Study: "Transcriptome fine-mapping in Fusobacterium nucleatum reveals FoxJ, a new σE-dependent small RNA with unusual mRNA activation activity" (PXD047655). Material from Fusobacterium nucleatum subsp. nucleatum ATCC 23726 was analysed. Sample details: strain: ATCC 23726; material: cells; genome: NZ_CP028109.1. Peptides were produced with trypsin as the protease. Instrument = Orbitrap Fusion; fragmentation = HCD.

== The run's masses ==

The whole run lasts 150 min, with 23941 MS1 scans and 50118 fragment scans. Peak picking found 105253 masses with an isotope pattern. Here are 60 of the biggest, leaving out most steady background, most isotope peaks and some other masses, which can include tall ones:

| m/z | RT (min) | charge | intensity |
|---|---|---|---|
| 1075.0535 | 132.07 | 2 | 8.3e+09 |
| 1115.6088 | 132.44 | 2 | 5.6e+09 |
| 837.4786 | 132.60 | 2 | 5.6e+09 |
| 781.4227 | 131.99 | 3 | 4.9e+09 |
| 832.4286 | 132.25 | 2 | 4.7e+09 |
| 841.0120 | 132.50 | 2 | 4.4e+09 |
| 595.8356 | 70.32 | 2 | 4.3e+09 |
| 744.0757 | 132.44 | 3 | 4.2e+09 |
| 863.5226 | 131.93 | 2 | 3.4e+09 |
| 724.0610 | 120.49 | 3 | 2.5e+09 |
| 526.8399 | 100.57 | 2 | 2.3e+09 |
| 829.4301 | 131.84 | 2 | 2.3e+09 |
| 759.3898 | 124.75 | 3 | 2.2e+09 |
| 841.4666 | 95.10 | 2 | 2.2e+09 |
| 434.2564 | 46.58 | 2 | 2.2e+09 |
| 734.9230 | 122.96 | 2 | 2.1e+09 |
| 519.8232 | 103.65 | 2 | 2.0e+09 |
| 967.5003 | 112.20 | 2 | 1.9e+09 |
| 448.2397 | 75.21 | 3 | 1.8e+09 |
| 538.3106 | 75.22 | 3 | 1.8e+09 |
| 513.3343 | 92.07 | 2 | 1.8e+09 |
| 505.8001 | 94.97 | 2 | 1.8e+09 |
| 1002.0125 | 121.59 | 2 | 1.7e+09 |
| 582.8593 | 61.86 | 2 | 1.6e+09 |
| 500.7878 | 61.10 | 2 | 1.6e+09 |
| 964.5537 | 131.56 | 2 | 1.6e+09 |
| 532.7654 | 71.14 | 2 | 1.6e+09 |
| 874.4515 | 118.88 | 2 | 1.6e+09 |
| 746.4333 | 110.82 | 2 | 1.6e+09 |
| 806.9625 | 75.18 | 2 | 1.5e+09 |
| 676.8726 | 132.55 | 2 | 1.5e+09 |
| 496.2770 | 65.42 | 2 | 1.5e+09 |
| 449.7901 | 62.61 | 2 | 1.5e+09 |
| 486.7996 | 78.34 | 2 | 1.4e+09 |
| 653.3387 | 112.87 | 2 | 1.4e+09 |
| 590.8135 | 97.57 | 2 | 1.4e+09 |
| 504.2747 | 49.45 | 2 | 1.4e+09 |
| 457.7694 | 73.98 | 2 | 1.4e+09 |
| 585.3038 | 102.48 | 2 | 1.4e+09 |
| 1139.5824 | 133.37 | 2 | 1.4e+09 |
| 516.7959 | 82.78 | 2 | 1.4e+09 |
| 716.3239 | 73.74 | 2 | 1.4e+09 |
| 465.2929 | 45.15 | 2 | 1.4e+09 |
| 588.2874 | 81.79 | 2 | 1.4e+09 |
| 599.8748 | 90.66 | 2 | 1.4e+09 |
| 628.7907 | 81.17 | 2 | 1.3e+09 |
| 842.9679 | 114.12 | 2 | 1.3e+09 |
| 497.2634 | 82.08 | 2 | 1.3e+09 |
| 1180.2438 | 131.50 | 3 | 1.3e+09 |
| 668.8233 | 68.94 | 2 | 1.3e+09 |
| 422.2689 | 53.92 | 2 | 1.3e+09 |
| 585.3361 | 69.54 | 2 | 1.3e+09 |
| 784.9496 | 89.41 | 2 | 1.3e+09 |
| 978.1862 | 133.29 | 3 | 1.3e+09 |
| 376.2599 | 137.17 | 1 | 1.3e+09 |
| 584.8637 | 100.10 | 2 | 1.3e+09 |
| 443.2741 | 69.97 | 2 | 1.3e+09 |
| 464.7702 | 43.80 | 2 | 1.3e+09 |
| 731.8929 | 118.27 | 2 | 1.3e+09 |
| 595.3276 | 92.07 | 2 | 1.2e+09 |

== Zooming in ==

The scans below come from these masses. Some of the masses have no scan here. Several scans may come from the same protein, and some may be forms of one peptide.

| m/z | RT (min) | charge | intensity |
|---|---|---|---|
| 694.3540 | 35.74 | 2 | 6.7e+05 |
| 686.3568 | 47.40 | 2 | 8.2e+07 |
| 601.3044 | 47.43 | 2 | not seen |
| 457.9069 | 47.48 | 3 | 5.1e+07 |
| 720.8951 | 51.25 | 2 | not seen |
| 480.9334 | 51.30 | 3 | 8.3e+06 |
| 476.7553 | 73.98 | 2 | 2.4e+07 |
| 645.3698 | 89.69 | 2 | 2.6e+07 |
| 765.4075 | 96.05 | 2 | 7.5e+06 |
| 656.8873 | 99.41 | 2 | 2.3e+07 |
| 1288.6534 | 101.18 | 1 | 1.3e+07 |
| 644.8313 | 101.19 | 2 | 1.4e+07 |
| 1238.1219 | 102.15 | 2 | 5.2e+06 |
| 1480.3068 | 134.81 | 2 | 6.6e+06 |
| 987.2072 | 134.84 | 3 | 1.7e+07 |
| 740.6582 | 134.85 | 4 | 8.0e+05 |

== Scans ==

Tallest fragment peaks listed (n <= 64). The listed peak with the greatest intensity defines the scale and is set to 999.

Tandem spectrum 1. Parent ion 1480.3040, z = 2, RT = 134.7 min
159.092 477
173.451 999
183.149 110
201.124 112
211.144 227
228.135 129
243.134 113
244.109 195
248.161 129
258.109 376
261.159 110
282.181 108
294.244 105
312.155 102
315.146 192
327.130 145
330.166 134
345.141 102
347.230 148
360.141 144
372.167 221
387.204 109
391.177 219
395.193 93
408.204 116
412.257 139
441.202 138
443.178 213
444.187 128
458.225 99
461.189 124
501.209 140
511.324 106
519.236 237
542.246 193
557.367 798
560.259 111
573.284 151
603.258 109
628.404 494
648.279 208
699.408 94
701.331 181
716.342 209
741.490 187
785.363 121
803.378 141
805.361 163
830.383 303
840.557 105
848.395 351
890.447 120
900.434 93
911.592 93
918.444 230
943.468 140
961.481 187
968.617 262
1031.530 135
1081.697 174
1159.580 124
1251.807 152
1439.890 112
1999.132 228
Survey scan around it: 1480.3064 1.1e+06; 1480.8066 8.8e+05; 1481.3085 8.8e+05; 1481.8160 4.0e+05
Peptide call: FGWQESLIPMMTVSTGIIGAVIAPLVTK (99%)
Protein: LrgB-like protein (lrgB, D5REK9)
Interpreted peaks: 248.16 -> y2, 347.23 -> y3, 557.37 -> y5, 628.40 -> y6, 741.49 -> y7, 840.56 -> y8, 911.59 -> y9, 968.62 -> y10, 1081.70 -> y11, 1251.81 -> y13, 1439.89 -> y15, 1999.13 -> y20, 391.18 -> b3, 519.24 -> b4, 648.28 -> b5, 848.40 -> b7, 961.48 -> b8, 830.38 -> b7-H2O, 943.47 -> b8-H2O, 183.15 -> internal-IP-CO, 201.12 -> internal-SL, 211.14 -> internal-IP, 228.14 -> internal-GAV, 244.11 -> internal-GW, 258.11 -> internal-QE, 282.18 -> internal-IAP, 312.16 -> internal-ESL-H2O, 315.15 -> internal-WQ, 327.13 -> internal-QES-H2O, 330.17 -> internal-ESL, 345.14 -> internal-QES, 360.14 -> internal-PMM, 372.17 -> internal-GWQ, 444.19 -> internal-WQE, 458.23 -> internal-QESL, 461.19 -> internal-PMMT, 501.21 -> internal-GWQE, 560.26 -> internal-PMMTV, 159.09 -> imm. W

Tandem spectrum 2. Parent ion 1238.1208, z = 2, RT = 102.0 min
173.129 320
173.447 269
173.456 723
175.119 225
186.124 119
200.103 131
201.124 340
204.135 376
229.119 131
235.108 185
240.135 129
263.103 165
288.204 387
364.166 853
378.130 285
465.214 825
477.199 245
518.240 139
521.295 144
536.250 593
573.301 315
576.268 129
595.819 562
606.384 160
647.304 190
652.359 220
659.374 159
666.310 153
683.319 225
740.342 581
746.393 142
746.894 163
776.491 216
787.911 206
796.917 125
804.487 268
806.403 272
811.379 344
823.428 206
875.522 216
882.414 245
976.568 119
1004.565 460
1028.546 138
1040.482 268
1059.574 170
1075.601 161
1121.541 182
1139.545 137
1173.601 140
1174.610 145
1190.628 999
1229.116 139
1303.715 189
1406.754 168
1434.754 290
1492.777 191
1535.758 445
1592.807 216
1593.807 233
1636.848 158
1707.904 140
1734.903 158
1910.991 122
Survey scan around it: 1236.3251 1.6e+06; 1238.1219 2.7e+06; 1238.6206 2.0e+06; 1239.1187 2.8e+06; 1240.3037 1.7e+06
Peptide call: RHLNIGIAEADLMGTAAGFATC[Carbamidomethyl]GK as its M+1 isotope (99%)
Protein: Transketolase, pyridine binding domain protein (tkt2, D5RFZ1)
Interpreted peaks: 204.14 -> y2, 364.17 -> y3, 465.21 -> y4, 536.25 -> y5, 683.32 -> y6, 740.34 -> y7, 811.38 -> y8, 882.41 -> y9, 1040.48 -> y11, 521.30 -> b4, 804.49 -> b7, 875.52 -> b8, 1004.57 -> b9, 1075.60 -> b10, 1190.63 -> b11, 1303.72 -> b12, 652.36 -> b12^2, 1434.75 -> b13, 746.39 -> b14^2, 796.92 -> b15^2, 1734.90 -> b17, 186.12 -> y2-H2O, 518.24 -> y5-H2O, 1173.60 -> b11-NH3, 787.91 -> b15-H2O^2, 823.43 -> b16-H2O^2, 776.49 -> a7, 976.57 -> a9, 1406.75 -> a13, 1229.12 -> p-NH3^2, 200.10 -> internal-AAG, 201.12 -> internal-DL-CO, 229.12 -> internal-DL, 746.89 -> b14^2 iso1, 1174.61 -> b11-NH3 iso1

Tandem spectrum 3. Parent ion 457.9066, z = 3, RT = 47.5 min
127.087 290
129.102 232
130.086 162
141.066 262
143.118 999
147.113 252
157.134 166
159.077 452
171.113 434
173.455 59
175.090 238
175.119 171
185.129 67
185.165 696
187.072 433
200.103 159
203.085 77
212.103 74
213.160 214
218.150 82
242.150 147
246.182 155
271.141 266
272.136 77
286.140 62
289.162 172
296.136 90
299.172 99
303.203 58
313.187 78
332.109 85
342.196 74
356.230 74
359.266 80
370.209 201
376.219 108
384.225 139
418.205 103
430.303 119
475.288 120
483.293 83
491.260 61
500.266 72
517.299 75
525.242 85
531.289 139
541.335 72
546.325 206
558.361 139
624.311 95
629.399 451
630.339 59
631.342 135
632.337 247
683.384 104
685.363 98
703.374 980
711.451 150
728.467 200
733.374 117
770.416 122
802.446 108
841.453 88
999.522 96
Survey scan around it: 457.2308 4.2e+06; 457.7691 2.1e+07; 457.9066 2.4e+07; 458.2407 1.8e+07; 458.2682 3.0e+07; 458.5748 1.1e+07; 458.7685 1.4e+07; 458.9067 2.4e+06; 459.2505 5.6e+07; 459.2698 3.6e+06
Peptide call: GLAMGTASHAVGTAK (99%)
Protein: LrgB-like protein (lrgB, D5REK9)
Interpreted peaks: 147.11 -> y1, 218.15 -> y2, 376.22 -> y4, 475.29 -> y5, 546.33 -> y6, 683.38 -> y7, 342.20 -> y7^2, 770.42 -> y8, 841.45 -> y9, 999.52 -> y11, 500.27 -> y11^2, 171.11 -> b2, 242.15 -> b3, 129.10 -> y1-H2O, 130.09 -> y1-NH3, 491.26 -> y11-H2O^2, 143.12 -> a2, 296.14 -> internal-ASH
Looks chimeric with: LVATIENR, charge 2, m/z 458.27; its peaks: 175.12 -> y1, 213.16 -> b2, 289.16 -> y2, 418.21 -> y3, 531.29 -> y4, 632.34 -> y5, 703.37 -> y6, 802.45 -> y7

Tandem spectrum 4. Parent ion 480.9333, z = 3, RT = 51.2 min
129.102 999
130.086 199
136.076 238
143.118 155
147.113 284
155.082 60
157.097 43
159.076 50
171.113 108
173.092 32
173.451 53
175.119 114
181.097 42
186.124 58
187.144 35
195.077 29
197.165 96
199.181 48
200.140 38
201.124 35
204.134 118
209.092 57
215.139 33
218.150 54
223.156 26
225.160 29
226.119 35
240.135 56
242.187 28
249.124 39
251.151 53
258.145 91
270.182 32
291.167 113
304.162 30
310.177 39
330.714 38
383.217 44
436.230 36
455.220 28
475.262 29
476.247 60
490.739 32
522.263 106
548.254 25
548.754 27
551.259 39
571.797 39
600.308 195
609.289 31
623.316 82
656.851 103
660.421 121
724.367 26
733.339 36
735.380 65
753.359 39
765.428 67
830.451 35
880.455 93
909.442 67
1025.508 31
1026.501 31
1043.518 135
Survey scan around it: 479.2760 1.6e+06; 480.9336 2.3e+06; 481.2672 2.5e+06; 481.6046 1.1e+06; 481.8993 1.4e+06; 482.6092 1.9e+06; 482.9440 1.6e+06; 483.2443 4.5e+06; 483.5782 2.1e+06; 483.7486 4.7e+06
Peptide call: KLGIYDKFGQSGK (99%)
Protein: a variant or close relative of Transketolase, pyridine binding domain protein (tkt2, D5RFZ1)
Interpreted peaks: 147.11 -> y1, 204.13 -> y2, 291.17 -> y3, 476.25 -> y5, 623.32 -> y6, 571.80 -> y10^2, 600.31 -> y11^2, 656.85 -> y12^2, 242.19 -> b2, 129.10 -> y1-H2O, 130.09 -> y1-NH3, 186.12 -> y2-H2O, 225.16 -> b2-NH3, 475.26 -> p-NH3^3, 136.08 -> imm. Y

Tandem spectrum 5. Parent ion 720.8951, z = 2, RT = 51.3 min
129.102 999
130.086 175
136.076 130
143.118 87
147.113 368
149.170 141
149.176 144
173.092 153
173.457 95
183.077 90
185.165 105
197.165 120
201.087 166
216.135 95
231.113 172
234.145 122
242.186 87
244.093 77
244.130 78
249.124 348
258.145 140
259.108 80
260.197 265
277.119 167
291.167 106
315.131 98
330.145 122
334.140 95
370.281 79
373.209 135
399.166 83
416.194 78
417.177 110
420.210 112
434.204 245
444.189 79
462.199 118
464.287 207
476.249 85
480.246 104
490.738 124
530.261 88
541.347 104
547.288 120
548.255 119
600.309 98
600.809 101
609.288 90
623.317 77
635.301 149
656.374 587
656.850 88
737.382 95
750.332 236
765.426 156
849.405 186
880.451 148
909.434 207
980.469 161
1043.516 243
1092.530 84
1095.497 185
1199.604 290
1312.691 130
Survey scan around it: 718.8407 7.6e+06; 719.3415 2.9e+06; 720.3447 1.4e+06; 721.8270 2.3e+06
Same neutral mass as scan 4, at another charge and at about the same time. Shared peaks include that scan's b2, y1, y3, y5, y6, y11^2 and y12^2.
Peptide call: KLGIYDKFGQSGK (95%)
Protein: a variant or close relative of Transketolase, pyridine binding domain protein (tkt2, D5RFZ1)
Interpreted peaks: 147.11 -> y1, 291.17 -> y3, 476.25 -> y5, 623.32 -> y6, 1199.60 -> y11, 600.31 -> y11^2, 1312.69 -> y12, 656.85 -> y12^2, 242.19 -> b2, 129.10 -> y1-H2O, 130.09 -> y1-NH3, 849.41 -> y8-NH3, 136.08 -> imm. Y, 600.81 -> y11^2 iso1
Looks chimeric with: EAFDAGDKEGFEK, charge 2, m/z 721.83; its peaks: 201.09 -> b2, 480.25 -> y4, 609.29 -> y5, 737.38 -> y6, 909.43 -> y8, 980.47 -> y9, 1095.50 -> y10

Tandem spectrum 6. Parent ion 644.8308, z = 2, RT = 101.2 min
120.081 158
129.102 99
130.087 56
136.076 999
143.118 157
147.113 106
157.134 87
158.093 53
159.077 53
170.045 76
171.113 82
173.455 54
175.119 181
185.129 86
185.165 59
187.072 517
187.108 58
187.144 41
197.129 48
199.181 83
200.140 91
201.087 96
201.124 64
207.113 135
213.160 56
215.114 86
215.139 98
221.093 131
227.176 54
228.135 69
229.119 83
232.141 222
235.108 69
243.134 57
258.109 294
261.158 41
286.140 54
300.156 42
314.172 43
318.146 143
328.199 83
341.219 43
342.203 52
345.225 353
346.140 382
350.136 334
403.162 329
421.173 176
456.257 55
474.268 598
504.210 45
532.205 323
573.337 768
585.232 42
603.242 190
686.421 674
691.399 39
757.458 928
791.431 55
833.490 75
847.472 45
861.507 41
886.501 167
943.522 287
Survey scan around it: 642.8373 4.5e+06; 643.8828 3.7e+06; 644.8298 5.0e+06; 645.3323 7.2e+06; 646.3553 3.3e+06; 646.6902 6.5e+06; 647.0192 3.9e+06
Peptide call: [Gln->pyro-Glu]-QAYGEALVELGR (99%)
Protein: Transketolase, pyridine binding domain protein (tkt2, D5RFZ1)
Interpreted peaks: 175.12 -> y1, 232.14 -> y2, 345.23 -> y3, 474.27 -> y4, 573.34 -> y5, 686.42 -> y6, 757.46 -> y7, 886.50 -> y8, 943.52 -> y9, 346.14 -> b3, 403.16 -> b4, 532.21 -> b5, 603.24 -> b6, 158.09 -> y1-NH3, 215.11 -> y2-NH3, 328.20 -> y3-NH3, 456.26 -> y4-H2O, 585.23 -> b6-H2O, 318.15 -> a3, 504.21 -> a5, 143.12 -> internal-LG-CO, 157.13 -> internal-AL-CO, 159.08 -> internal-GE-CO, 171.11 -> internal-LG, 185.13 -> internal-AL, 185.17 -> internal-LV-CO, 187.07 -> internal-GE, 201.09 -> internal-EA, 201.12 -> internal-VE-CO, 207.11 -> internal-AY-CO, 213.16 -> internal-LV, 215.14 -> internal-EL-CO, 221.09 -> internal-YG, 229.12 -> internal-VE, 235.11 -> internal-AY, 243.13 -> internal-EL, 258.11 -> internal-GEA, 300.16 -> internal-ELG, 314.17 -> internal-EAL, 342.20 -> internal-LVE, 350.14 -> internal-YGE, 421.17 -> internal-AYGE, 136.08 -> imm. Y

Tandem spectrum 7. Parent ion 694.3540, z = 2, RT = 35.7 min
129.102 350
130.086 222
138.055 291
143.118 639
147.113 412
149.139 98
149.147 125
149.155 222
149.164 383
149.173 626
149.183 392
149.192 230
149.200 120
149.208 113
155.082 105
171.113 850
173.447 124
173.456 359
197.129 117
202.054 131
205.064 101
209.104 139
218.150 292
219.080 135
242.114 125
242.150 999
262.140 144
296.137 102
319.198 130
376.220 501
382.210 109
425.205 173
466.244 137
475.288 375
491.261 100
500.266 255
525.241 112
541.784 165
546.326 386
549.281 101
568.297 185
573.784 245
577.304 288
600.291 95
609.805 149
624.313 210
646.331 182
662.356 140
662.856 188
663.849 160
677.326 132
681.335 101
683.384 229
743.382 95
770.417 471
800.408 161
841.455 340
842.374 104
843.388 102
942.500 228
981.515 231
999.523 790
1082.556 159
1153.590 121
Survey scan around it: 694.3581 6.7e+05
Relative to scan 3, the neutral mass is about 16.00 Da heavier. The peaks in common include scan 3's y4, y5, y6, y7, y8, y9, y11 and y11^2.
Peptide call: GLAM[Oxidation]GTASHAVGTAK (99%)
Protein: LrgB-like protein (lrgB, D5REK9)
Interpreted peaks: 147.11 -> y1, 218.15 -> y2, 319.20 -> y3, 376.22 -> y4, 475.29 -> y5, 546.33 -> y6, 683.38 -> y7, 770.42 -> y8, 841.46 -> y9, 942.50 -> y10, 999.52 -> y11, 500.27 -> y11^2, 573.78 -> y12^2, 171.11 -> b2, 242.15 -> b3, 129.10 -> y1-H2O, 130.09 -> y1-NH3, 981.52 -> y11-H2O, 491.26 -> y11-H2O^2, 1082.56 -> y12-CH4SO, 541.78 -> y12-CH4SO^2, 1153.59 -> y13-CH4SO, 382.21 -> b5-CH4SO, 143.12 -> a2, 662.36 -> p-CH4SO^2, 205.06 -> internal-M[Oxidation]G, 209.10 -> internal-HA, 219.08 -> internal-AM[Oxidation], 296.14 -> internal-ASH, 662.86 -> p-CH4SO^2 iso1

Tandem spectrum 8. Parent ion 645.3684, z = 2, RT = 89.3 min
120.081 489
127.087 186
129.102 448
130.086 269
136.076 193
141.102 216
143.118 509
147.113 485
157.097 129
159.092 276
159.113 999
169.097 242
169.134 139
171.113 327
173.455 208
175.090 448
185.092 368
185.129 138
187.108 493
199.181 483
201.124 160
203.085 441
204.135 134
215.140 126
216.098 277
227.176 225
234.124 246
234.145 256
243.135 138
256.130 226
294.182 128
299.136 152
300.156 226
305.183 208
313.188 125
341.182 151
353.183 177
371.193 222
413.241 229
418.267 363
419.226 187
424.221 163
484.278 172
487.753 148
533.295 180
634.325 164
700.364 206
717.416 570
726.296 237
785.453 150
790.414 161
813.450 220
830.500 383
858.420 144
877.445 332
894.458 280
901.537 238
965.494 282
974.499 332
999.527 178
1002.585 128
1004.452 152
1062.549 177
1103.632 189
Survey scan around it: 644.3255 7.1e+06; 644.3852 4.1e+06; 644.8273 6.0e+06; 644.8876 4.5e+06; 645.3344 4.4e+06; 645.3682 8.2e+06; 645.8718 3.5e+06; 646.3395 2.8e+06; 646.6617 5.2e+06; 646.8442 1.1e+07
Peptide call: SVTTAIALDIASK (99%)
Protein: LrgB-like protein (lrgB, D5REK9)
Interpreted peaks: 147.11 -> y1, 234.15 -> y2, 305.18 -> y3, 418.27 -> y4, 533.30 -> y5, 717.42 -> y7, 830.50 -> y8, 901.54 -> y9, 1002.59 -> y10, 1103.63 -> y11, 187.11 -> b2, 129.10 -> y1-H2O, 130.09 -> y1-NH3, 169.10 -> b2-H2O, 371.19 -> b4-H2O, 159.11 -> a2, 300.16 -> internal-ALD, 413.24 -> internal-IALD
Looks chimeric with: AMLPSGVLENMK, charge 2, m/z 645.33; its peaks: 203.09 -> b2, 634.33 -> y5, 790.41 -> y7, 877.45 -> y8, 974.50 -> y9

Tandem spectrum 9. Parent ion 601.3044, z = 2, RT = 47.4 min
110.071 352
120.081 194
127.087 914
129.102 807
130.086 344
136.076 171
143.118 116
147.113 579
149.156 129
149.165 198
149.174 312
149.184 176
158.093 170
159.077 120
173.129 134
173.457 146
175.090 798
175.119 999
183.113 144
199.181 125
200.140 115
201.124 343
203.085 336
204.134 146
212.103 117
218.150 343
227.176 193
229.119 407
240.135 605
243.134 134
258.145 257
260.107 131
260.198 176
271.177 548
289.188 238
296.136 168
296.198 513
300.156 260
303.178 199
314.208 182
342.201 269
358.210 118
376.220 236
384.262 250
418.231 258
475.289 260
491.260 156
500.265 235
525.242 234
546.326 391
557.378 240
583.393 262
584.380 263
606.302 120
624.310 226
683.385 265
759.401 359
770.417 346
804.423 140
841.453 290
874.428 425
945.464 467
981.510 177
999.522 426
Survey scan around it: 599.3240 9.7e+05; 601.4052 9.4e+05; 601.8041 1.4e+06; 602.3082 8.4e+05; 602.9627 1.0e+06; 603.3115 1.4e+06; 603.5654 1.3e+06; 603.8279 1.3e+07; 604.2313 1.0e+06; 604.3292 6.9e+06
Relative to scan 3, the neutral mass is about 170.10 Da lighter. Recurring here: that scan's y4, y5, y6, y7, y8, y9, y11 and y11^2.
Peptide call: AMGTASHAVGTAK (99%)
Protein: LrgB-like protein (lrgB, D5REK9)
Interpreted peaks: 147.11 -> y1, 218.15 -> y2, 376.22 -> y4, 475.29 -> y5, 546.33 -> y6, 683.39 -> y7, 770.42 -> y8, 841.45 -> y9, 999.52 -> y11, 500.27 -> y11^2, 203.09 -> b2, 260.11 -> b3, 129.10 -> y1-H2O, 130.09 -> y1-NH3, 200.14 -> y2-H2O, 201.12 -> y2-NH3, 358.21 -> y4-H2O, 981.51 -> y11-H2O, 491.26 -> y11-H2O^2, 175.09 -> a2, 240.14 -> internal-VGT-H2O, 258.15 -> internal-VGT, 296.14 -> internal-ASH, 110.07 -> imm. H

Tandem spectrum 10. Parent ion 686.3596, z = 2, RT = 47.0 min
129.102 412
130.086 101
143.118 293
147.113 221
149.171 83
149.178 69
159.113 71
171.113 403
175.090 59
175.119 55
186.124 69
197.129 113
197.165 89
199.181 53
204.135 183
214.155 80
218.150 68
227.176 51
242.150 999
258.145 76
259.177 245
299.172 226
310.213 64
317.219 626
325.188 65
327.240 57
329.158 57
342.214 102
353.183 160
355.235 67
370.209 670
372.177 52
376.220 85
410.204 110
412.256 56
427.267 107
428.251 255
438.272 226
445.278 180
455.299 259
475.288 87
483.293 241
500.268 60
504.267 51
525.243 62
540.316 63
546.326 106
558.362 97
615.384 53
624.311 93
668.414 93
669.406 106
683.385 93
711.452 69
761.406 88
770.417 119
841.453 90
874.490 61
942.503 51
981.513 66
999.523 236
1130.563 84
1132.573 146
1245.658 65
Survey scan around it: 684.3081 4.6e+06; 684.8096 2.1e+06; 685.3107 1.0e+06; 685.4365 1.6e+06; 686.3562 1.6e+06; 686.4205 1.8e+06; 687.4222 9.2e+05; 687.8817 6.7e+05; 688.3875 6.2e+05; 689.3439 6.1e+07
Same neutral mass as scan 3, at another charge and at about the same time. The peaks in common include that scan's y4, y5, y6, y7, y8, y9, y11 and y11^2.
Peptide call: GLAMGTASHAVGTAK (99%)
Protein: LrgB-like protein (lrgB, D5REK9)
Interpreted peaks: 147.11 -> y1, 218.15 -> y2, 376.22 -> y4, 475.29 -> y5, 546.33 -> y6, 683.39 -> y7, 770.42 -> y8, 841.45 -> y9, 942.50 -> y10, 999.52 -> y11, 500.27 -> y11^2, 1130.56 -> y12, 171.11 -> b2, 242.15 -> b3, 129.10 -> y1-H2O, 130.09 -> y1-NH3, 981.51 -> y11-H2O, 143.12 -> a2, 214.16 -> a3, 258.15 -> internal-VGT

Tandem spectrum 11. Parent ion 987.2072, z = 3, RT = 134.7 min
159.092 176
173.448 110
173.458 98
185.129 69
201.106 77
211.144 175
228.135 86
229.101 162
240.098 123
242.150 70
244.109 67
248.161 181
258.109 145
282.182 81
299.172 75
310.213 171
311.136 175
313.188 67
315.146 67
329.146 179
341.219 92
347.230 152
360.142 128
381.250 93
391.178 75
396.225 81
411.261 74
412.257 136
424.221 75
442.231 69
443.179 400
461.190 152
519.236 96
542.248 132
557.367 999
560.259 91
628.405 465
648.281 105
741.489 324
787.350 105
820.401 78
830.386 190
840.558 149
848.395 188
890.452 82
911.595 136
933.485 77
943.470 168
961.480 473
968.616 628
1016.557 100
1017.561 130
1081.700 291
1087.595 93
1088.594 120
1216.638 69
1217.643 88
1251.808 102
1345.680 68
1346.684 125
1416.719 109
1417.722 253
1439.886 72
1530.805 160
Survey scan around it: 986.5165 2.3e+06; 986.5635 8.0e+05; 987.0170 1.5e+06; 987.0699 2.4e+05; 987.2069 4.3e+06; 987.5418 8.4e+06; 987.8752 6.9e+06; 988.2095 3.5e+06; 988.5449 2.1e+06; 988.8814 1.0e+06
The same neutral mass as scan 1, at another charge and at about the same time. Shared peaks include scan 1's y6, y7, y8, y9, y10, y11, y13 and y15.
Peptide call: FGWQESLIPMMTVSTGIIGAVIAPLVTK (99%)
Protein: LrgB-like protein (lrgB, D5REK9)
Interpreted peaks: 248.16 -> y2, 347.23 -> y3, 557.37 -> y5, 628.41 -> y6, 741.49 -> y7, 840.56 -> y8, 911.60 -> y9, 968.62 -> y10, 1081.70 -> y11, 1251.81 -> y13, 1439.89 -> y15, 391.18 -> b3, 519.24 -> b4, 648.28 -> b5, 848.40 -> b7, 961.48 -> b8, 830.39 -> b7-H2O, 943.47 -> b8-H2O, 820.40 -> a7, 933.49 -> a8, 185.13 -> internal-IA, 201.11 -> internal-PM-CO, 211.14 -> internal-IP, 228.14 -> internal-GAV, 229.10 -> internal-PM, 242.15 -> internal-IGA, 244.11 -> internal-GW, 282.18 -> internal-IAP, 310.21 -> internal-PLV, 315.15 -> internal-WQ, 341.22 -> internal-GIIG, 360.14 -> internal-PMM, 381.25 -> internal-VIAP, 411.26 -> internal-SLIP, 461.19 -> internal-PMMT, 560.26 -> internal-PMMTV, 159.09 -> imm. W
Looks chimeric with: EQAIIAEEAGAVAVMALER, charge 2, m/z 986.02; its peaks: 258.11 -> b2, 329.15 -> b3, 442.23 -> b4, 1016.56 -> y10, 1087.60 -> y11, 1216.64 -> y12, 1345.68 -> y13, 1416.72 -> y14

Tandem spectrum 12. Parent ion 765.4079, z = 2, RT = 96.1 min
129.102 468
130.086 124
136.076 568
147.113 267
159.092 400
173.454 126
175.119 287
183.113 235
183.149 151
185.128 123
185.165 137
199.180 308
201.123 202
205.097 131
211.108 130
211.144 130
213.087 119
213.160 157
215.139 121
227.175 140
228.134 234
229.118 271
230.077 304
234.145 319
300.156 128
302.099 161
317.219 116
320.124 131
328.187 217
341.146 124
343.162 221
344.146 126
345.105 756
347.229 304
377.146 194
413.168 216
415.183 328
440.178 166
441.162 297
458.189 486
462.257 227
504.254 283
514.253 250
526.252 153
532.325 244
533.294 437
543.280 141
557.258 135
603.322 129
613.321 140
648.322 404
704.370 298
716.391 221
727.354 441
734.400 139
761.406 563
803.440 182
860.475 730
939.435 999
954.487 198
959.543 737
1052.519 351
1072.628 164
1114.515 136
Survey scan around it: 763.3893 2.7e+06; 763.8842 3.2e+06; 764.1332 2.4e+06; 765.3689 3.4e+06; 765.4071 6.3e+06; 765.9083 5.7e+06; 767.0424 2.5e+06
Peptide call: IN[Deamidated]NDIVVLDADLSK (55%); else INN[Deamidated]DIVVLDADLSK (40%)
Positional isomers that this scan does not fully resolve.
Protein: Transketolase, pyridine binding domain protein (tkt2, D5RFZ1)
Interpreted peaks for the first candidate: 147.11 -> y1, 234.15 -> y2, 347.23 -> y3, 462.26 -> y4, 533.29 -> y5, 648.32 -> y6, 761.41 -> y7, 860.48 -> y8, 959.54 -> y9, 1072.63 -> y10, 229.12 -> b2, 343.16 -> b3, 458.19 -> b4, 129.10 -> y1-H2O, 130.09 -> y1-NH3, 211.11 -> b2-H2O, 440.18 -> b4-H2O, 441.16 -> b4-NH3, 201.12 -> a2, 300.16 -> internal-LDA, 302.10 -> internal-DAD, 328.19 -> internal-DIV, 345.11 -> internal-N[Deamidated]ND, 415.18 -> internal-LDAD

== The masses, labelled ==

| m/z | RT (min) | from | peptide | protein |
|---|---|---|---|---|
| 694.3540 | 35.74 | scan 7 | GLAM[Oxidation]GTASHAVGTAK | lrgB |
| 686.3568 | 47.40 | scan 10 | GLAMGTASHAVGTAK | lrgB |
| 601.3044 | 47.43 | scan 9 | AMGTASHAVGTAK | lrgB |
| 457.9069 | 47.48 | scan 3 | GLAMGTASHAVGTAK | lrgB |
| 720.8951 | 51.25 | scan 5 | KLGIYDKFGQSGK | a variant or close relative of tkt2 |
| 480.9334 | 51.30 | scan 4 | KLGIYDKFGQSGK | a variant or close relative of tkt2 |
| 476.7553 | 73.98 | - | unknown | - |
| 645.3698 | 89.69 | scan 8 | SVTTAIALDIASK | lrgB |
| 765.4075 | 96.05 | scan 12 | IN[Deamidated]NDIVVLDADLSK (site uncertain) | tkt2 |
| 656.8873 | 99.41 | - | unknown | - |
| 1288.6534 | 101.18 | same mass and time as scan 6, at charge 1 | [Gln->pyro-Glu]-QAYGEALVELGR | tkt2 |
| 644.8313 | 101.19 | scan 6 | [Gln->pyro-Glu]-QAYGEALVELGR | tkt2 |
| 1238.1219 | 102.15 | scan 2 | RHLNIGIAEADLMGTAAGFATC[Carbamidomethyl]GK as its M+1 isotope | tkt2 |
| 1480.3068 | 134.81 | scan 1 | FGWQESLIPMMTVSTGIIGAVIAPLVTK | lrgB |
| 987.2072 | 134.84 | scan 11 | FGWQESLIPMMTVSTGIIGAVIAPLVTK | lrgB |
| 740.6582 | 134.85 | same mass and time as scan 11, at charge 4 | FGWQESLIPMMTVSTGIIGAVIAPLVTK | lrgB |

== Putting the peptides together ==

- Scans 1, 3, 7, 8, 9, 10 and 11: 4 peptides of LrgB-like protein (lrgB, D5REK9). These scans cover residues 135-175 and 184-198 of its 235 residues.
- Scans 2, 4, 5, 6 and 12: 4 peptides of Transketolase, pyridine binding domain protein (tkt2, D5RFZ1) or of its close relatives.